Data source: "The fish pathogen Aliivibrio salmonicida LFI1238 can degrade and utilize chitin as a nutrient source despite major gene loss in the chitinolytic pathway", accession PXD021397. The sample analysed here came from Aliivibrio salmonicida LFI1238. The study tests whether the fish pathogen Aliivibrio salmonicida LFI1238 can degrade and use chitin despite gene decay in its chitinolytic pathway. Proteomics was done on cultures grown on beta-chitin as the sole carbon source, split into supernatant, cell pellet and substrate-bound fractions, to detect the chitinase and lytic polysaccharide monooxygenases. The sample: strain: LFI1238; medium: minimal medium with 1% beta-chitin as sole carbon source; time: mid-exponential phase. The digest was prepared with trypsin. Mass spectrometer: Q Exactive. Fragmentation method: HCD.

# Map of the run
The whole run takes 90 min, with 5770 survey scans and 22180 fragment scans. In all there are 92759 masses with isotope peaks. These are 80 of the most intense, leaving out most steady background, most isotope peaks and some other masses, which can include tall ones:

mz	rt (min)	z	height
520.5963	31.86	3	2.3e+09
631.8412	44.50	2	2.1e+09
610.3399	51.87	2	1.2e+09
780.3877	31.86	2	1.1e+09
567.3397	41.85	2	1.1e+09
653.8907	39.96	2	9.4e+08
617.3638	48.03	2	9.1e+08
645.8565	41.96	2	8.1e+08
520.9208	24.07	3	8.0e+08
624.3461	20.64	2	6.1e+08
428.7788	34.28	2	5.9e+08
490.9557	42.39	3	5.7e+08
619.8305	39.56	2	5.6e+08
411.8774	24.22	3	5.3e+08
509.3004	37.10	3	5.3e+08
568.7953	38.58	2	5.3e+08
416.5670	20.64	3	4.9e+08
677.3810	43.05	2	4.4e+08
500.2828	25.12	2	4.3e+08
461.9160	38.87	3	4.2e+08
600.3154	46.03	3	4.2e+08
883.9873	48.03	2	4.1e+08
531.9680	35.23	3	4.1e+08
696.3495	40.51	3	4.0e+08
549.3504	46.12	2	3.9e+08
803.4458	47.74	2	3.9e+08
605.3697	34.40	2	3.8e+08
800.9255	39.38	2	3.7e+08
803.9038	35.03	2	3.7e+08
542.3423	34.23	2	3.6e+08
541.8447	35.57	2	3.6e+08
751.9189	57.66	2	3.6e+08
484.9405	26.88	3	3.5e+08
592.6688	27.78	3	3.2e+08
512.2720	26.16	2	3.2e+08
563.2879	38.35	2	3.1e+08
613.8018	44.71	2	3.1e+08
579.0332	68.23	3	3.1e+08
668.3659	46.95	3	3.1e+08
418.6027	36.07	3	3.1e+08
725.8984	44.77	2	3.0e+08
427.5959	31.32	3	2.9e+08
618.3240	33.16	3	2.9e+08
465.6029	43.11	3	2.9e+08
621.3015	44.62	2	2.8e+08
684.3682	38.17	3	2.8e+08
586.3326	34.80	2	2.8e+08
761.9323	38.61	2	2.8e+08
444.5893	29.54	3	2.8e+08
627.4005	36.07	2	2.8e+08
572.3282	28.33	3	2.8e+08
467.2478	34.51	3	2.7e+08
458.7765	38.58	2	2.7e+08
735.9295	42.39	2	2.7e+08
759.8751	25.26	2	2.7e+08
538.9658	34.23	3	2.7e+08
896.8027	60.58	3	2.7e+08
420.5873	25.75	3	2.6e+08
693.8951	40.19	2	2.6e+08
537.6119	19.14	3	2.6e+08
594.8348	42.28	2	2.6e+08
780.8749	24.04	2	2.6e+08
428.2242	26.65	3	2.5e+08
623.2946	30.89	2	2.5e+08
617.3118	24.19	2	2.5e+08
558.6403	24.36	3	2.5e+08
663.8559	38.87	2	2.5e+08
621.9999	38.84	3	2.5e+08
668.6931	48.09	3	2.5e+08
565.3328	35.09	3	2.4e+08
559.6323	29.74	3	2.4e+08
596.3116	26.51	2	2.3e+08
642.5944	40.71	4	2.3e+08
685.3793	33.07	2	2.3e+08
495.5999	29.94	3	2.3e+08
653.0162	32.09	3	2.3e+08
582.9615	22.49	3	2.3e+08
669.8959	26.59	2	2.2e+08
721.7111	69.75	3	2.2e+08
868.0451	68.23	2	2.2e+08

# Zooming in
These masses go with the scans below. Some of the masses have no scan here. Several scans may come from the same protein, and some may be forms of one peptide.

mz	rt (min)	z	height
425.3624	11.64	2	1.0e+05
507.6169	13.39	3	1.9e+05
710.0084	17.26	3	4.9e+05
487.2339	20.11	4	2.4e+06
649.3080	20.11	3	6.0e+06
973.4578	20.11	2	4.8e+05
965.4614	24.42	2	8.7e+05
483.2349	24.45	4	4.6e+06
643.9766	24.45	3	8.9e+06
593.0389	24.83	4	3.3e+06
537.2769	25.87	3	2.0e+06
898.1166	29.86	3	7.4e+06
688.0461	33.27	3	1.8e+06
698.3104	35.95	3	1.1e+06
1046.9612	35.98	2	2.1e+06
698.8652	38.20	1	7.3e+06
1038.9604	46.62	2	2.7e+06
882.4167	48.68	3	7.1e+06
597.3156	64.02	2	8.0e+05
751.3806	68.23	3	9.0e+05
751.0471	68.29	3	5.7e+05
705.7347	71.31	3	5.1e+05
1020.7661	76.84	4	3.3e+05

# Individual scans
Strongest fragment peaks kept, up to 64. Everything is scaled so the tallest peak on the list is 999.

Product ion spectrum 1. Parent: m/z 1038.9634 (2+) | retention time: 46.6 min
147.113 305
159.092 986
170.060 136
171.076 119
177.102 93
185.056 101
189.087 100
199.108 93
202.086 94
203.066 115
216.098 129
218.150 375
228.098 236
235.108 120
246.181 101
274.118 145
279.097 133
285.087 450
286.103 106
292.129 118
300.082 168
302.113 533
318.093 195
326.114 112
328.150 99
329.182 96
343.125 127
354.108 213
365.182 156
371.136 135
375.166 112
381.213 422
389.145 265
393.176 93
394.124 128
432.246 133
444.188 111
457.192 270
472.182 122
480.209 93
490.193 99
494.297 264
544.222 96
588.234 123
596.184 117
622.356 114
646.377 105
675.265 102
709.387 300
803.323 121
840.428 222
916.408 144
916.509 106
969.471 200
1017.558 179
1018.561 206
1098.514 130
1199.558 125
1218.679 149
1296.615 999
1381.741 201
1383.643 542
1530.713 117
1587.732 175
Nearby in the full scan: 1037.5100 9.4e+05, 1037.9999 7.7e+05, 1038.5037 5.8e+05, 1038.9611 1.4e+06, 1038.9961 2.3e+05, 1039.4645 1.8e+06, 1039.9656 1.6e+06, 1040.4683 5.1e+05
Ions assigned:
  147.113 y1
  218.150 y2
  381.213 y3
  494.297 y4
  622.356 y5
  709.387 y6
  840.428 y7
  969.471 y8
  1098.514 y9
  1199.558 y10
  1296.615 y11
  1383.643 y12
  1530.713 y13
  1587.732 y14
  302.113 b2
  389.145 b3
  490.193 b4
  371.136 b3-H2O
  472.182 b4-H2O
  274.118 a2
  171.076 internal ST-H2O
  189.087 internal ST
  199.108 internal PT
  216.098 internal SQ
  235.108 internal FS
  292.129 internal GFS
  328.150 internal PTE
  329.182 internal SQL
  393.176 internal STGF
  457.192 internal PTEE
  588.234 internal PTEEM
  675.265 internal PTEEMS
  159.092 immonium W
Call: WDSTGFSPTEEMSQLYAK
Estimated confidence: 99%
From: Regulator of RNA polymerase sigma (70) subunit (VSAL_I2854, B6ENC0)
Looks chimeric with: DSDYDVYTVTGNVTLGEVK (2+, m/z 1037.99): b2 203.066, y2 246.181, b3 318.093, y4 432.246, b5 596.184, y6 646.377, y9 916.509, y10 1017.558

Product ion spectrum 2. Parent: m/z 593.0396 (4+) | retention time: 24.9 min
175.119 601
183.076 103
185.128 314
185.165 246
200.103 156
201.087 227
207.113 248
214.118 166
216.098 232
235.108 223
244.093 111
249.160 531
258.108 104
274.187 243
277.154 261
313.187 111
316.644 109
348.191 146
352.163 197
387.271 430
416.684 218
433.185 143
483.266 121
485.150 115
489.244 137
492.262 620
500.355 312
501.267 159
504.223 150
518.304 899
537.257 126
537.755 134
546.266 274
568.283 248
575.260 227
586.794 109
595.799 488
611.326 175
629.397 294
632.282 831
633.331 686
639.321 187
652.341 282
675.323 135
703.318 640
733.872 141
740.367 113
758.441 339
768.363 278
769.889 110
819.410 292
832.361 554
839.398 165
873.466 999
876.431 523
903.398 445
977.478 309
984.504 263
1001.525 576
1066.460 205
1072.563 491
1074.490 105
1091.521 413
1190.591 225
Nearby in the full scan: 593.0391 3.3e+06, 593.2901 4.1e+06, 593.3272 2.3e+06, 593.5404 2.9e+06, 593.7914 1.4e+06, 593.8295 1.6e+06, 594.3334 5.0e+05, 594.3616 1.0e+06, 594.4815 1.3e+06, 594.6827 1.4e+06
Ions assigned: -
Call: none found

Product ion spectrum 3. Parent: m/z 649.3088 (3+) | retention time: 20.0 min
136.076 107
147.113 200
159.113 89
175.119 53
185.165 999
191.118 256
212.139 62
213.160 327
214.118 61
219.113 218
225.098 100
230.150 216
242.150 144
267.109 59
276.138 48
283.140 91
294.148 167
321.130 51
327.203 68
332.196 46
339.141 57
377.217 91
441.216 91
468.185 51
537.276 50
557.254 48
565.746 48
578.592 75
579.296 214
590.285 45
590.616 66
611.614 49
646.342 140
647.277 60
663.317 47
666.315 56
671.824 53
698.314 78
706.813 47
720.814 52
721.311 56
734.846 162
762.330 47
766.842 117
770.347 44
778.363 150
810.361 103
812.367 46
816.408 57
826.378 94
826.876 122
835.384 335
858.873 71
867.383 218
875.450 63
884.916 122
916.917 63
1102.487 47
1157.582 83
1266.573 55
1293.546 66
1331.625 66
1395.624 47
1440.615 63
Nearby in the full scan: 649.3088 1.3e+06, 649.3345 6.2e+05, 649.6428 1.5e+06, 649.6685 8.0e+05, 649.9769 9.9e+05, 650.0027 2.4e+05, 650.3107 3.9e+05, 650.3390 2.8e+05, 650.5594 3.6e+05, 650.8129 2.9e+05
Ions assigned:
  147.113 y1
  294.148 y2
  441.216 y3
  1266.573 y9
  1395.624 y10
  698.314 y10^2+
  766.842 y11^2+
  810.361 y12^2+
  867.383 y13^2+
  578.592 y13^3+
  916.917 y14^2+
  611.614 y14^3+
  213.160 b2
  327.203 b3
  671.824 b11^2+
  230.150 y2-CH4SO
  276.138 y2-H2O
  377.217 y3-CH4SO
  1331.625 y10-CH4SO
  666.315 y10-CH4SO^2+
  734.846 y11-CH4SO^2+
  778.363 y12-CH4SO^2+
  835.384 y13-CH4SO^2+
  858.873 y13-NH3^2+
  884.916 y14-CH4SO^2+
  185.165 a2
  214.118 internal VN
  225.098 internal SH
  267.109 internal HE
  321.130 internal NSH-H2O
  339.141 internal NSH
  468.185 internal NSHE
  136.076 immonium Y
Call: IVNSHEEERFTYFM(+15.99)K
Estimated confidence: 99%
From: DUF2750 domain-containing protein (VSAL_I1354, B6EKF5)
Looks chimeric with: AFLQISEPGQSAAPHQHK (3+, m/z 649.33): b2 219.113, b3 332.196, y5 646.342, y8 875.450, y11 1157.582

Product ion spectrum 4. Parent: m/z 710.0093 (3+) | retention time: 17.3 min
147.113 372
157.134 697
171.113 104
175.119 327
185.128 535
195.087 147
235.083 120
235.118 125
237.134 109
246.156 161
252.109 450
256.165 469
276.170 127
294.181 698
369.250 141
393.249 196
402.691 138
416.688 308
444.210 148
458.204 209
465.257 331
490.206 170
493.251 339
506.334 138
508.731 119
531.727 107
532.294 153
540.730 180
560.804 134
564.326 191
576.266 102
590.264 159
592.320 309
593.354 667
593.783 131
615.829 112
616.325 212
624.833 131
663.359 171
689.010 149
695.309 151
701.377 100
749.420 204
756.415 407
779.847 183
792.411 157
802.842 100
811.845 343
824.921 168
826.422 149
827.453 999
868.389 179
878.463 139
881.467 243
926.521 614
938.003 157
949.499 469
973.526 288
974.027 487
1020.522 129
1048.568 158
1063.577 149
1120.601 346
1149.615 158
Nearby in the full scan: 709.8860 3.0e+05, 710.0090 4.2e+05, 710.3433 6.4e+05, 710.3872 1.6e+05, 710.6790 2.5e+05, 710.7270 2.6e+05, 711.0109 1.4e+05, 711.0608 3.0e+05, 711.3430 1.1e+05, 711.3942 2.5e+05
Ions assigned:
  147.113 y1
  294.181 y2
  393.249 y3
  506.334 y4
  749.420 y7
  878.463 y8
  949.499 y9
  1048.568 y10
  1149.615 y11
  252.109 b2
  695.309 b6
  416.688 b7^2+
  490.206 b8^2+
  540.730 b9^2+
  590.264 b10^2+
  811.845 b15^2+
  868.389 b16^2+
  276.170 y2-H2O
  235.083 b2-NH3
  531.727 b9-H2O^2+
  802.842 b15-H2O^2+
  444.210 internal KDAE
Call: HNKDAEHM(+15.99)TVAEGGEIVFK
Estimated confidence: 99%
From: General negative regulator of transcription subunit 1 (VSAL_I1852, B6ENP3)

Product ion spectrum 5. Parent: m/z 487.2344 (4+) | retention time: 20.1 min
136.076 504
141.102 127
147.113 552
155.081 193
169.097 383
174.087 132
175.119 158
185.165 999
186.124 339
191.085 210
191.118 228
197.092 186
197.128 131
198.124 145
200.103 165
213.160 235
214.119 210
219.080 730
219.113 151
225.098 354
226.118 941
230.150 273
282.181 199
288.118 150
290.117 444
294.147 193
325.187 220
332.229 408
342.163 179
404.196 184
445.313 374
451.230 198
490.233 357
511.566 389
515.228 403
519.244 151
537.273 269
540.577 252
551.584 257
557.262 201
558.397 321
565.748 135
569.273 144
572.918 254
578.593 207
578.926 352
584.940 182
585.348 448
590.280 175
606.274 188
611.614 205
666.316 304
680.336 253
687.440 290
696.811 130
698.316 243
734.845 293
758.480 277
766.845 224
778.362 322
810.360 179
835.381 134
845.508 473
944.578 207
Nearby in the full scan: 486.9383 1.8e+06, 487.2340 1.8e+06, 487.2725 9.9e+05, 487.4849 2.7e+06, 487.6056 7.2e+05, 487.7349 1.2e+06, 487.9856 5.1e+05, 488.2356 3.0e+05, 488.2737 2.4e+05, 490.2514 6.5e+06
Same neutral mass as scan 3, at another charge and at about the same time. The peaks in common include that scan's b2, y1, y2, y10^2+, y11^2+, y12^2+, y13^3+ and y14^3+.
Ions assigned:
  147.113 y1
  294.147 y2
  569.273 y8^2+
  698.316 y10^2+
  766.845 y11^2+
  511.566 y11^3+
  810.360 y12^2+
  540.577 y12^3+
  578.593 y13^3+
  611.614 y14^3+
  213.160 b2
  680.336 b6
  230.150 y2-CH4SO
  537.273 y8-CH4SO^2+
  666.316 y10-CH4SO^2+
  734.845 y11-CH4SO^2+
  778.362 y12-CH4SO^2+
  185.165 a2
  136.076 immonium Y
  578.926 y13^3+ isotope
Call: IVNSHEEERFTYFM(+15.99)K
Estimated confidence: 99%
From: DUF2750 domain-containing protein (VSAL_I1354, B6EKF5)

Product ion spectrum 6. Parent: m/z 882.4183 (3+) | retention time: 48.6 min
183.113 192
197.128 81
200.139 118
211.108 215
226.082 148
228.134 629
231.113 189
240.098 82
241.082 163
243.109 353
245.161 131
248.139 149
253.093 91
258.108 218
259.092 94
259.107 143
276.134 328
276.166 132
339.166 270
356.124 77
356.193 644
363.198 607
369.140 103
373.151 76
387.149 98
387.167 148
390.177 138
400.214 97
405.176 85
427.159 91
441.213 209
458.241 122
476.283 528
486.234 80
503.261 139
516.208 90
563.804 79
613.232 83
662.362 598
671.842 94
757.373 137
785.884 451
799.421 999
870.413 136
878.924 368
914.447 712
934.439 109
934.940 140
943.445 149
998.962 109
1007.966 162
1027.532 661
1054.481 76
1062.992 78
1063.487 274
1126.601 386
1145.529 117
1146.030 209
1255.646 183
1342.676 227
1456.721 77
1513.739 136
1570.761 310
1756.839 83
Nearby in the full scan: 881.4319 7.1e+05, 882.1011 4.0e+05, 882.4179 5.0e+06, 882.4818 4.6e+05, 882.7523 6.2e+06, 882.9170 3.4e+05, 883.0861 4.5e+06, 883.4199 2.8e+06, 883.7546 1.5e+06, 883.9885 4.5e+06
Ions assigned:
  276.166 y2
  363.198 y3
  476.283 y4
  662.362 y5
  799.421 y6
  400.214 y6^2+
  914.447 y7
  1027.532 y8
  1126.601 y9
  563.804 y9^2+
  1255.646 y10
  1342.676 y11
  671.842 y11^2+
  1456.721 y12
  1513.739 y13
  757.373 y13^2+
  1570.761 y14
  785.884 y14^2+
  1756.839 y15
  878.924 y15^2+
  943.445 y16^2+
  1007.966 y17^2+
  1145.529 y19^2+
  228.134 b2
  356.193 b3
  503.261 b4
  870.413 y15-NH3^2+
  934.439 y16-H2O^2+
  934.940 y16-NH3^2+
  998.962 y17-H2O^2+
  1062.992 y18-H2O^2+
  1063.487 y18-NH3^2+
  211.108 b2-NH3
  339.166 b3-NH3
  486.234 b4-NH3
  200.139 a2
  240.098 internal QE-H2O
  241.082 internal EE-H2O
  243.109 internal NQ
  248.139 internal QF-CO
  253.093 internal DH
  258.108 internal QE
  259.092 internal EE
  276.134 internal QF
  369.140 internal QEE-H2O
  373.151 internal EWG
  387.149 internal QEE
  387.167 internal FQE-H2O
  390.177 internal NQF
  405.176 internal FQE
  1146.030 y19^2+ isotope
Call: LNQFQEEWGGNSEVIDHWLSTR
Estimated confidence: 99%
From: Regulator of RNA polymerase sigma (70) subunit (VSAL_I2854, B6ENC0)

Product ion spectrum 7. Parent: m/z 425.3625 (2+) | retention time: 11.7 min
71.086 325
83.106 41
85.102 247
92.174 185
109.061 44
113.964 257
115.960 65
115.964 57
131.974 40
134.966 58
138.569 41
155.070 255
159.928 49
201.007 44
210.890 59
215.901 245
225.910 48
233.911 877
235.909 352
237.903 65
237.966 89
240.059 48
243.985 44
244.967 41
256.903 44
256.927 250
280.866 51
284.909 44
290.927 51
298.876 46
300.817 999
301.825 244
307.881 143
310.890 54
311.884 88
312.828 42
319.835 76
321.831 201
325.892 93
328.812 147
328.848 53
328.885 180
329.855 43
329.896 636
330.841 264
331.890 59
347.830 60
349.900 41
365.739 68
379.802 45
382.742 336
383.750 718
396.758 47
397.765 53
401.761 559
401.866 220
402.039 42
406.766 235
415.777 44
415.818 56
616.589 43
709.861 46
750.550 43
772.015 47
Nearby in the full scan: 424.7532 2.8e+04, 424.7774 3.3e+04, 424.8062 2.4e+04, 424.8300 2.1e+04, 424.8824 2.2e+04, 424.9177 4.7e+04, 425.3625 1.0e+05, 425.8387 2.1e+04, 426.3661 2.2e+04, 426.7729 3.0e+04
Ions assigned: -
Call: no confident match

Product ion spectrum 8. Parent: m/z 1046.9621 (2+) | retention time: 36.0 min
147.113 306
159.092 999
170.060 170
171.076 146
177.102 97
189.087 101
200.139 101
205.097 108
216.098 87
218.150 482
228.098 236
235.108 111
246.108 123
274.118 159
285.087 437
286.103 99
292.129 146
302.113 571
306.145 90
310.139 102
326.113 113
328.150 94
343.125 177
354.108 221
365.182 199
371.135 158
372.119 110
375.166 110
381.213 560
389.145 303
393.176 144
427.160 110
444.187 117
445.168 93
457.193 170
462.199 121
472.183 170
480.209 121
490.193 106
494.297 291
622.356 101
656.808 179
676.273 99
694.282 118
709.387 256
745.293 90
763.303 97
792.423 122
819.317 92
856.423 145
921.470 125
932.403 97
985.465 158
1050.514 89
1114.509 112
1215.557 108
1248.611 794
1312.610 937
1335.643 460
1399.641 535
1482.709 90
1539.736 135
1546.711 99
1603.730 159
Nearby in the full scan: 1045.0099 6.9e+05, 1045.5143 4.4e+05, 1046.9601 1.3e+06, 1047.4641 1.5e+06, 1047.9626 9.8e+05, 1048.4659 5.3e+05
Compared with scan 1, this peptide measures about 16.00 Da heavier. Recurring here: scan 1's b3, b4, y1, y2, y3, y4, y5 and y6. Shifted by that mass: that scan's y7 to 856.423, y8 to 985.465, y9 to 1114.509, y10 to 1215.557, y11 to 1312.610.
Ions assigned:
  147.113 y1
  218.150 y2
  381.213 y3
  494.297 y4
  622.356 y5
  709.387 y6
  856.423 y7
  985.465 y8
  1114.509 y9
  1215.557 y10
  1312.610 y11
  656.808 y11^2+
  1399.641 y12
  1546.711 y13
  1603.730 y14
  302.113 b2
  389.145 b3
  490.193 b4
  694.282 b6
  200.139 y2-H2O
  792.423 y7-CH4SO
  921.470 y8-CH4SO
  1050.514 y9-CH4SO
  1248.611 y11-CH4SO
  1335.643 y12-CH4SO
  1482.709 y13-CH4SO
  1539.736 y14-CH4SO
  371.135 b3-H2O
  472.183 b4-H2O
  676.273 b6-H2O
  763.303 b7-H2O
  274.118 a2
  462.199 a4
  171.076 internal ST-H2O
  177.102 internal GF-CO
  189.087 internal ST
  205.097 internal GF
  216.098 internal SQ
  228.098 internal STG-H2O
  235.108 internal FS
  246.108 internal STG
  292.129 internal GFS
  306.145 internal TGF
  310.139 internal PTE-H2O
  328.150 internal PTE
  393.176 internal STGF
  457.193 internal PTEE
  159.092 immonium W
Call: WDSTGFSPTEEM(+15.99)SQLYAK
Estimated confidence: 99%
From: Regulator of RNA polymerase sigma (70) subunit (VSAL_I2854, B6ENC0)

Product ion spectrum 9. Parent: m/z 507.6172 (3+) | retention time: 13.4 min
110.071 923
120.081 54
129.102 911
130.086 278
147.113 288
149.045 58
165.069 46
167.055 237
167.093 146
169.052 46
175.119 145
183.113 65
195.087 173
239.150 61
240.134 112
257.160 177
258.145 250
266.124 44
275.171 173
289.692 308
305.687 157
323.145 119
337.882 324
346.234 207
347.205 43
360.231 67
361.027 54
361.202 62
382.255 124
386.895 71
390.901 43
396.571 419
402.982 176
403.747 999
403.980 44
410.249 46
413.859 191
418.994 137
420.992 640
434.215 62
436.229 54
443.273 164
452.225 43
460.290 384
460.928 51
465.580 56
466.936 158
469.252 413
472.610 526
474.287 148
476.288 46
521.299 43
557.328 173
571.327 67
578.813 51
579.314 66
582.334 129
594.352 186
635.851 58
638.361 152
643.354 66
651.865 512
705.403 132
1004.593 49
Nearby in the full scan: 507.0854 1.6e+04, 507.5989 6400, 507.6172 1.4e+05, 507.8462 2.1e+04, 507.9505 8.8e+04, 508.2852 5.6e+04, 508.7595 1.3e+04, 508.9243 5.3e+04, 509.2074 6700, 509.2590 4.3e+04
Ions assigned: -
Call: no confident match

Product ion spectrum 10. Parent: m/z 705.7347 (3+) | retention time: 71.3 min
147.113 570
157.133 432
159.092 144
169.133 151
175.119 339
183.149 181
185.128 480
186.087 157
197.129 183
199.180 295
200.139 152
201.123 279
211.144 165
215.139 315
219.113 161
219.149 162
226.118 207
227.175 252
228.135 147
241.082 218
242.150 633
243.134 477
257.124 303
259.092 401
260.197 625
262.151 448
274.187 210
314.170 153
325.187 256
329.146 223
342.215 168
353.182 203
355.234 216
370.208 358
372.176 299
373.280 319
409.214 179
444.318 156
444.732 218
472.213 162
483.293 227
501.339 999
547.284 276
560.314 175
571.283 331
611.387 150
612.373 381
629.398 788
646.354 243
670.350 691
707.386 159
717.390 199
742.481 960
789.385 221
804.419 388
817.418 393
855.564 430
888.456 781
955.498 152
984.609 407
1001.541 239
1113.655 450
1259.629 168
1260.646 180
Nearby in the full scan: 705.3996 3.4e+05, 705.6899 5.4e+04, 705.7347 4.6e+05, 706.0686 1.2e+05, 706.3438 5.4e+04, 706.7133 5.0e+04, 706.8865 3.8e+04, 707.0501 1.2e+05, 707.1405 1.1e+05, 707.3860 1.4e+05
Ions assigned:
  147.113 y1
  260.197 y2
  373.280 y3
  444.318 y4
  501.339 y5
  629.398 y6
  742.481 y7
  855.564 y8
  984.609 y9
  1113.655 y10
  472.213 b4
  571.283 b5
  670.350 b6
  817.418 b7
  409.214 b7^2+
  888.456 b8
  444.732 b8^2+
  1001.541 b9
  1259.629 b11
  612.373 y6-NH3
  226.118 b2-NH3
  157.133 internal AI-CO
  185.128 internal AI
  186.087 internal QG
  199.180 internal LI-CO
  215.139 internal IE-CO
  219.113 internal FA
  227.175 internal LI
  241.082 internal EE-H2O
  242.150 internal IQ
  243.134 internal IE
  257.124 internal QGA
  259.092 internal EE
  314.170 internal DVV
  329.146 internal NDV
  355.234 internal LIQ
  370.208 internal IQGA
  372.176 internal IEE
Call: NKNDVVFAIEELIQGAILK picked at isotope +1
Estimated confidence: 99%
From: ABC transporter, ATP-binding domain (VSAL_I2482, B6EKB2)

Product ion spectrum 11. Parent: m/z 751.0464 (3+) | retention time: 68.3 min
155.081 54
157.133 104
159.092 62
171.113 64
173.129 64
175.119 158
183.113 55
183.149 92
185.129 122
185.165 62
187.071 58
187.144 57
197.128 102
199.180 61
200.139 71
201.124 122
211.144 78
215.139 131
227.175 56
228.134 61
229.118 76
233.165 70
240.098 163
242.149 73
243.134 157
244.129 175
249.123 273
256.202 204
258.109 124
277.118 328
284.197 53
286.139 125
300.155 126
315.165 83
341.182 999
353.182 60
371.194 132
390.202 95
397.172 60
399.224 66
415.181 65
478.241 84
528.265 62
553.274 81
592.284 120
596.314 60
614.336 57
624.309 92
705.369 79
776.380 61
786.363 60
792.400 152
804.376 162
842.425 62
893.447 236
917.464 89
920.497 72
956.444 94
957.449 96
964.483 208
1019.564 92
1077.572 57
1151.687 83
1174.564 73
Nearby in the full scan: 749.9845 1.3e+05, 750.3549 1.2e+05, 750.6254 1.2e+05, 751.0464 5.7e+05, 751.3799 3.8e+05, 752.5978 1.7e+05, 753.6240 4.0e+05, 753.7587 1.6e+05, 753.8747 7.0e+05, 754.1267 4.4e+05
Ions assigned:
  244.129 y3
  341.182 y4
  478.241 y5
  592.284 y6
  705.369 y7
  792.400 y8
  893.447 y9
  964.483 y10
  1077.572 y11
  277.118 b2
  390.202 b3
  804.376 b7
  917.464 b8
  1174.564 b10
  786.363 b7-H2O
  249.123 a2
  776.380 a7
  155.081 internal PG
  157.133 internal IA-CO
  171.113 internal GL
  173.129 internal SL-CO
  183.113 internal SL-H2O
  185.129 internal IA
  199.180 internal LI-CO
  200.139 internal LN-CO
  201.124 internal SL
  215.139 internal EL-CO
  227.175 internal LI
  228.134 internal LN
  240.098 internal EQ-H2O
  242.149 internal QI
  243.134 internal EL
  258.109 internal EQ
  284.197 internal GLI
  286.139 internal DGL
  315.165 internal SLN
  353.182 internal IEQ-H2O
  371.194 internal IEQ
  399.224 internal DGLI
  415.181 internal LEDG
Call: FELEDGLIEQIATSLNHPPGA
Estimated confidence: 99%
From: Regulator of RNA polymerase sigma (70) subunit (VSAL_I2854, B6ENC0)

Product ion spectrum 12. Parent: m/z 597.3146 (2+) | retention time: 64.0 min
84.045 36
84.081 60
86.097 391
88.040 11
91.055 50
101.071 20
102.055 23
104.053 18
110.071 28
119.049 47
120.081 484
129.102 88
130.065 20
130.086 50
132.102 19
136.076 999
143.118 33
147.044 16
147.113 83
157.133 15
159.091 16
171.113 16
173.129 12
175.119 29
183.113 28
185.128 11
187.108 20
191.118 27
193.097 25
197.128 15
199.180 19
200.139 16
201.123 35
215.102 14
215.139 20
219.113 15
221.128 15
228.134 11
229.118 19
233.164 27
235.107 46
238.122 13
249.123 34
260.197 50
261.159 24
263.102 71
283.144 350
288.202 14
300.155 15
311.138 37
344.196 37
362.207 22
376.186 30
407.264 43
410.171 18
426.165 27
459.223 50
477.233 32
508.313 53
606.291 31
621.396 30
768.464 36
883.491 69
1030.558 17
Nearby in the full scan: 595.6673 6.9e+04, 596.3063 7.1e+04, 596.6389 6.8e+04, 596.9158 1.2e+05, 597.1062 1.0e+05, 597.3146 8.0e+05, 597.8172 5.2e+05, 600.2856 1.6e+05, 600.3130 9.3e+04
Ions assigned:
  147.113 y1
  260.197 y2
  407.264 y3
  508.313 y4
  621.396 y5
  768.464 y6
  883.491 y7
  1030.558 y8
  311.138 b2
  426.165 b3
  129.102 y1-H2O
  130.086 y1-NH3
  283.144 a2
  197.128 internal LT-H2O
  215.139 internal LT
  221.128 internal TF-CO
  233.164 internal FL-CO
  235.107 internal FD-CO
  249.123 internal TF
  261.159 internal FL
  263.102 internal FD
  344.196 internal FLT-H2O
  362.207 internal FLT
  376.186 internal DFL
  410.171 internal FDF
  477.233 internal DFLT
  84.081 immonium K-NH3
  86.097 immonium L/I
  88.040 immonium D
  120.081 immonium F
  136.076 immonium Y
Call: YFDFLTFLK
Estimated confidence: 99%
From: ABC transporter, ATP-binding domain (VSAL_I2482, B6EKB2)

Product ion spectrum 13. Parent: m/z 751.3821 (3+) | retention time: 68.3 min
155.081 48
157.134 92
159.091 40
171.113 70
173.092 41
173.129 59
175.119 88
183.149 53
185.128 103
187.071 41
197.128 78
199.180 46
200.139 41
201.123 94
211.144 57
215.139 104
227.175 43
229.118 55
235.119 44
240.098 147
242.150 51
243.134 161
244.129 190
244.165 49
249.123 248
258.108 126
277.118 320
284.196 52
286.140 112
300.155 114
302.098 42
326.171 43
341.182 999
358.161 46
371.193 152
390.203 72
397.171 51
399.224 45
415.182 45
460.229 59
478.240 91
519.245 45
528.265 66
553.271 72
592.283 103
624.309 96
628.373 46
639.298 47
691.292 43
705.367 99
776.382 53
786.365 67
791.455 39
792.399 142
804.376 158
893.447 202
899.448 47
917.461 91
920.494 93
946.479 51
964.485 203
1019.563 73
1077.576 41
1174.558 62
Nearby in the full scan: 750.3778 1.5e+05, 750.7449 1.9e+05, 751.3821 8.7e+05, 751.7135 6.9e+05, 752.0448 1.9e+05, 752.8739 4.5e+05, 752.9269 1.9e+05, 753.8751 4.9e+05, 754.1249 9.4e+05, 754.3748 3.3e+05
Ions assigned:
  244.129 y3
  341.182 y4
  478.240 y5
  592.283 y6
  705.367 y7
  792.399 y8
  893.447 y9
  964.485 y10
  1077.576 y11
  277.118 b2
  390.203 b3
  519.245 b4
  691.292 b6
  804.376 b7
  917.461 b8
  1174.558 b10
  946.479 y10-H2O
  786.365 b7-H2O
  899.448 b8-H2O
  249.123 a2
  776.382 a7
  155.081 internal PG
  157.134 internal IA-CO
  171.113 internal GL
  173.092 internal AT
  173.129 internal SL-CO
  185.128 internal IA
  199.180 internal LI-CO
  201.123 internal SL
  215.139 internal EL-CO
  227.175 internal LI
  235.119 internal HP
  240.098 internal EQ-H2O
  242.150 internal QI
  243.134 internal EL
  258.108 internal EQ
  284.196 internal GLI
  286.140 internal DGL
  302.098 internal EDG
  358.161 internal LED
  371.193 internal IEQ
  399.224 internal DGLI
  415.182 internal LEDG
Call: FELEDGLIEQIATSLNHPPGA picked at isotope +1
Estimated confidence: 99%
From: Regulator of RNA polymerase sigma (70) subunit (VSAL_I2854, B6ENC0)

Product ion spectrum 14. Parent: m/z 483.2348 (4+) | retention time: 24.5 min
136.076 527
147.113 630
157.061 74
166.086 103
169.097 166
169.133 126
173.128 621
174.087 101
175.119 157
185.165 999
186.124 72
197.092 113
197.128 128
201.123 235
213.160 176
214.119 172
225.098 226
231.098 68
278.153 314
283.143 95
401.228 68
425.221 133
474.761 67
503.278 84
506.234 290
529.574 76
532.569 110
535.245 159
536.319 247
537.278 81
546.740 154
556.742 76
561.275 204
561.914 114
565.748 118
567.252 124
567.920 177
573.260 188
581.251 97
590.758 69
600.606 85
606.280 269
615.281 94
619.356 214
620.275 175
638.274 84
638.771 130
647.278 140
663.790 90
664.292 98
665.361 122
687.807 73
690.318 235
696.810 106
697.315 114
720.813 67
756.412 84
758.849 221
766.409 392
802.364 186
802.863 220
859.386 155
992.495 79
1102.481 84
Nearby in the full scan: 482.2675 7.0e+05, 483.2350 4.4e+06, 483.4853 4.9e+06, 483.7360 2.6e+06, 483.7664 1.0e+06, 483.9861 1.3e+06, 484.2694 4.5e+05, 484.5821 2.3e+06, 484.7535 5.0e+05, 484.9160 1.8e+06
Relative to scan 3, this peptide measures about 15.99 Da lighter. The peaks in common include that scan's b2 and y1. Moved by the same mass, divided by the ion's charge: scan 3's y2 to 278.153, y3 to 425.221, y10^2+ to 690.318, y11^2+ to 758.849, y12^2+ to 802.364.
Ions assigned:
  147.113 y1
  278.153 y2
  425.221 y3
  992.495 y7
  561.275 y8^2+
  690.318 y10^2+
  758.849 y11^2+
  506.234 y11^3+
  802.364 y12^2+
  535.245 y12^3+
  859.386 y13^2+
  573.260 y13^3+
  606.280 y14^3+
  213.160 b2
  185.165 a2
  186.124 internal VN-CO
  214.119 internal VN
  225.098 internal SH
  136.076 immonium Y
  802.863 y12^2+ isotope
Call: IVNSHEEERFTYFMK
Estimated confidence: 99%
From: DUF2750 domain-containing protein (VSAL_I1354, B6EKF5)

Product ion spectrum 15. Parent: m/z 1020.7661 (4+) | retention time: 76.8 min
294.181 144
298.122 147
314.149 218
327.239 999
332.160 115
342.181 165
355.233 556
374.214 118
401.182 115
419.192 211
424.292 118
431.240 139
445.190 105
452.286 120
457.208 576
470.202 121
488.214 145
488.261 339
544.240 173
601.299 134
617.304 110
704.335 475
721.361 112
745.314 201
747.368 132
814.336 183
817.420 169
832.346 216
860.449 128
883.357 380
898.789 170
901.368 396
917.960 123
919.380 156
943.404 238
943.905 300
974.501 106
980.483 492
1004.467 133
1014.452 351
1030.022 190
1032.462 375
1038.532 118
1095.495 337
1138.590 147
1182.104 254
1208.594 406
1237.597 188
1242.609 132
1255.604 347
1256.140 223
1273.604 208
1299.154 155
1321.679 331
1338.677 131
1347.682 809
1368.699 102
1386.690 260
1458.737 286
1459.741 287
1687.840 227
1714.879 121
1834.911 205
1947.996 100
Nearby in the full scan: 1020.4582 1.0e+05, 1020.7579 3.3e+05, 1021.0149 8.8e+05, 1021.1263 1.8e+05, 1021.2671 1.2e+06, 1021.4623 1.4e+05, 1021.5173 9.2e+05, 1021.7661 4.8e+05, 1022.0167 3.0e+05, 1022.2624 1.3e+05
Ions assigned:
  294.181 y2
  431.240 y3
  488.261 y4
  617.304 y5
  704.335 y6
  817.420 y7
  980.483 y8
  1208.594 y10
  1321.679 y11
  1458.737 y12
  1687.840 y14
  1834.911 y15
  917.960 y15^2+
  1947.996 y16
  974.501 y16^2+
  1038.532 y17^2+
  1138.590 y19^2+
  1182.104 y20^2+
  1299.154 y22^2+
  1347.682 y23^2+
  898.789 y23^3+
  1242.609 y33^3+
  355.233 b4
  452.286 b5
  1273.604 b13
  1386.690 b14
  721.361 y12-NH3^2+
  1030.022 y17-NH3^2+
  1338.677 y23-H2O^2+
  1255.604 b13-H2O
  327.239 a4
  424.292 a5
  314.149 internal PSF-H2O
  332.160 internal PSF
  342.181 internal PPF
  419.192 internal PSFS
  457.208 internal PPFD
  544.240 internal PPFDS
  1459.741 y12 isotope
Call: LAGLPPFDSSNSSLPSFSSIQLFTQHLIDYISEGHFK
Estimated confidence: 99%
From: Regulator of RNA polymerase sigma (70) subunit (VSAL_I2854, B6ENC0)

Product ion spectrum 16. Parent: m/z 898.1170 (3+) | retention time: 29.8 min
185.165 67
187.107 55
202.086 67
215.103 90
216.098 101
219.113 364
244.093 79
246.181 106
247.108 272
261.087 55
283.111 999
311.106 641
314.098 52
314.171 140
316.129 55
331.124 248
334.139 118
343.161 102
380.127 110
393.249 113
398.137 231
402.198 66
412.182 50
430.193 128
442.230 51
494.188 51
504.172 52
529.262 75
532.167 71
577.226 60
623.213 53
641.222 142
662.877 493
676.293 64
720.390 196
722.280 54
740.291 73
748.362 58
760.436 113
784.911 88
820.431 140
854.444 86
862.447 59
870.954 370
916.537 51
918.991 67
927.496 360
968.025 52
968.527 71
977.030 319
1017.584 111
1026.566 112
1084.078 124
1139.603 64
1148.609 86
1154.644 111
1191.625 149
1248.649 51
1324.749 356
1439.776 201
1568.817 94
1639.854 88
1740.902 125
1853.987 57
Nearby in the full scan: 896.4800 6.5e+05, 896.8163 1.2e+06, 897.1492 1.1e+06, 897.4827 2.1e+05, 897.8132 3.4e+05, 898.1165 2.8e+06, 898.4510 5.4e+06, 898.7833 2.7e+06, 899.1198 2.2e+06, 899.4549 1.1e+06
Ions assigned: -
Call: no confident match

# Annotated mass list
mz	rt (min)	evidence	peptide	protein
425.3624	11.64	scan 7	unknown	-
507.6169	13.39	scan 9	unknown	-
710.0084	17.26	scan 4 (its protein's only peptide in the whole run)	HNKDAEHM(+15.99)TVAEGGEIVFK	General negative regulator of transcription subunit 1 (B6ENP3) (rests on one peptide)
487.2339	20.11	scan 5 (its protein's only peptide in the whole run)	IVNSHEEERFTYFM(+15.99)K	DUF2750 domain-containing protein (B6EKF5) (rests on one peptide)
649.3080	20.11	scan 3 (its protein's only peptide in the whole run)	IVNSHEEERFTYFM(+15.99)K	DUF2750 domain-containing protein (B6EKF5) (rests on one peptide)
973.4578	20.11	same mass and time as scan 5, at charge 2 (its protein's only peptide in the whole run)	IVNSHEEERFTYFM(+15.99)K	DUF2750 domain-containing protein (B6EKF5) (rests on one peptide)
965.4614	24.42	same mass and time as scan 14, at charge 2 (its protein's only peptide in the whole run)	IVNSHEEERFTYFMK	DUF2750 domain-containing protein (B6EKF5) (rests on one peptide)
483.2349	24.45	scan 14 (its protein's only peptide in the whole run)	IVNSHEEERFTYFMK	DUF2750 domain-containing protein (B6EKF5) (rests on one peptide)
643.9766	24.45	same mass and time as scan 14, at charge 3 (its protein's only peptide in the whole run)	IVNSHEEERFTYFMK	DUF2750 domain-containing protein (B6EKF5) (rests on one peptide)
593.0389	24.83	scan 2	unknown	-
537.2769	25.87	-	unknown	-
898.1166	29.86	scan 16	unknown	-
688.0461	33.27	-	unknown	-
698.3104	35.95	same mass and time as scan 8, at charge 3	WDSTGFSPTEEM(+15.99)SQLYAK	Regulator of RNA polymerase sigma (70) subunit (B6ENC0)
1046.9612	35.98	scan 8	WDSTGFSPTEEM(+15.99)SQLYAK	Regulator of RNA polymerase sigma (70) subunit (B6ENC0)
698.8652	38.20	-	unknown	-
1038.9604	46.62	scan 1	WDSTGFSPTEEMSQLYAK	Regulator of RNA polymerase sigma (70) subunit (B6ENC0)
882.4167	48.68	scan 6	LNQFQEEWGGNSEVIDHWLSTR	Regulator of RNA polymerase sigma (70) subunit (B6ENC0)
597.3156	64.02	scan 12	YFDFLTFLK	ABC transporter, ATP-binding domain (B6EKB2)
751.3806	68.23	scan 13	FELEDGLIEQIATSLNHPPGA picked at isotope +1	Regulator of RNA polymerase sigma (70) subunit (B6ENC0)
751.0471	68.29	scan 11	FELEDGLIEQIATSLNHPPGA	Regulator of RNA polymerase sigma (70) subunit (B6ENC0)
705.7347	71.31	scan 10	NKNDVVFAIEELIQGAILK picked at isotope +1	ABC transporter, ATP-binding domain (B6EKB2)
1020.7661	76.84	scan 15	LAGLPPFDSSNSSLPSFSSIQLFTQHLIDYISEGHFK	Regulator of RNA polymerase sigma (70) subunit (B6ENC0)

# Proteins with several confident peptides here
- Scans 1, 6, 8, 11, 13 and 15: 4 peptides of Regulator of RNA polymerase sigma (70) subunit (VSAL_I2854, B6ENC0). These scans cover residues 14-35, 45-81, 90-107 and 149-169 of its 169 residues.
- Scans 10 and 12: 2 peptides of ABC transporter, ATP-binding domain (VSAL_I2482, B6EKB2). These scans cover residues 76-94 and 937-945 of its 976 residues.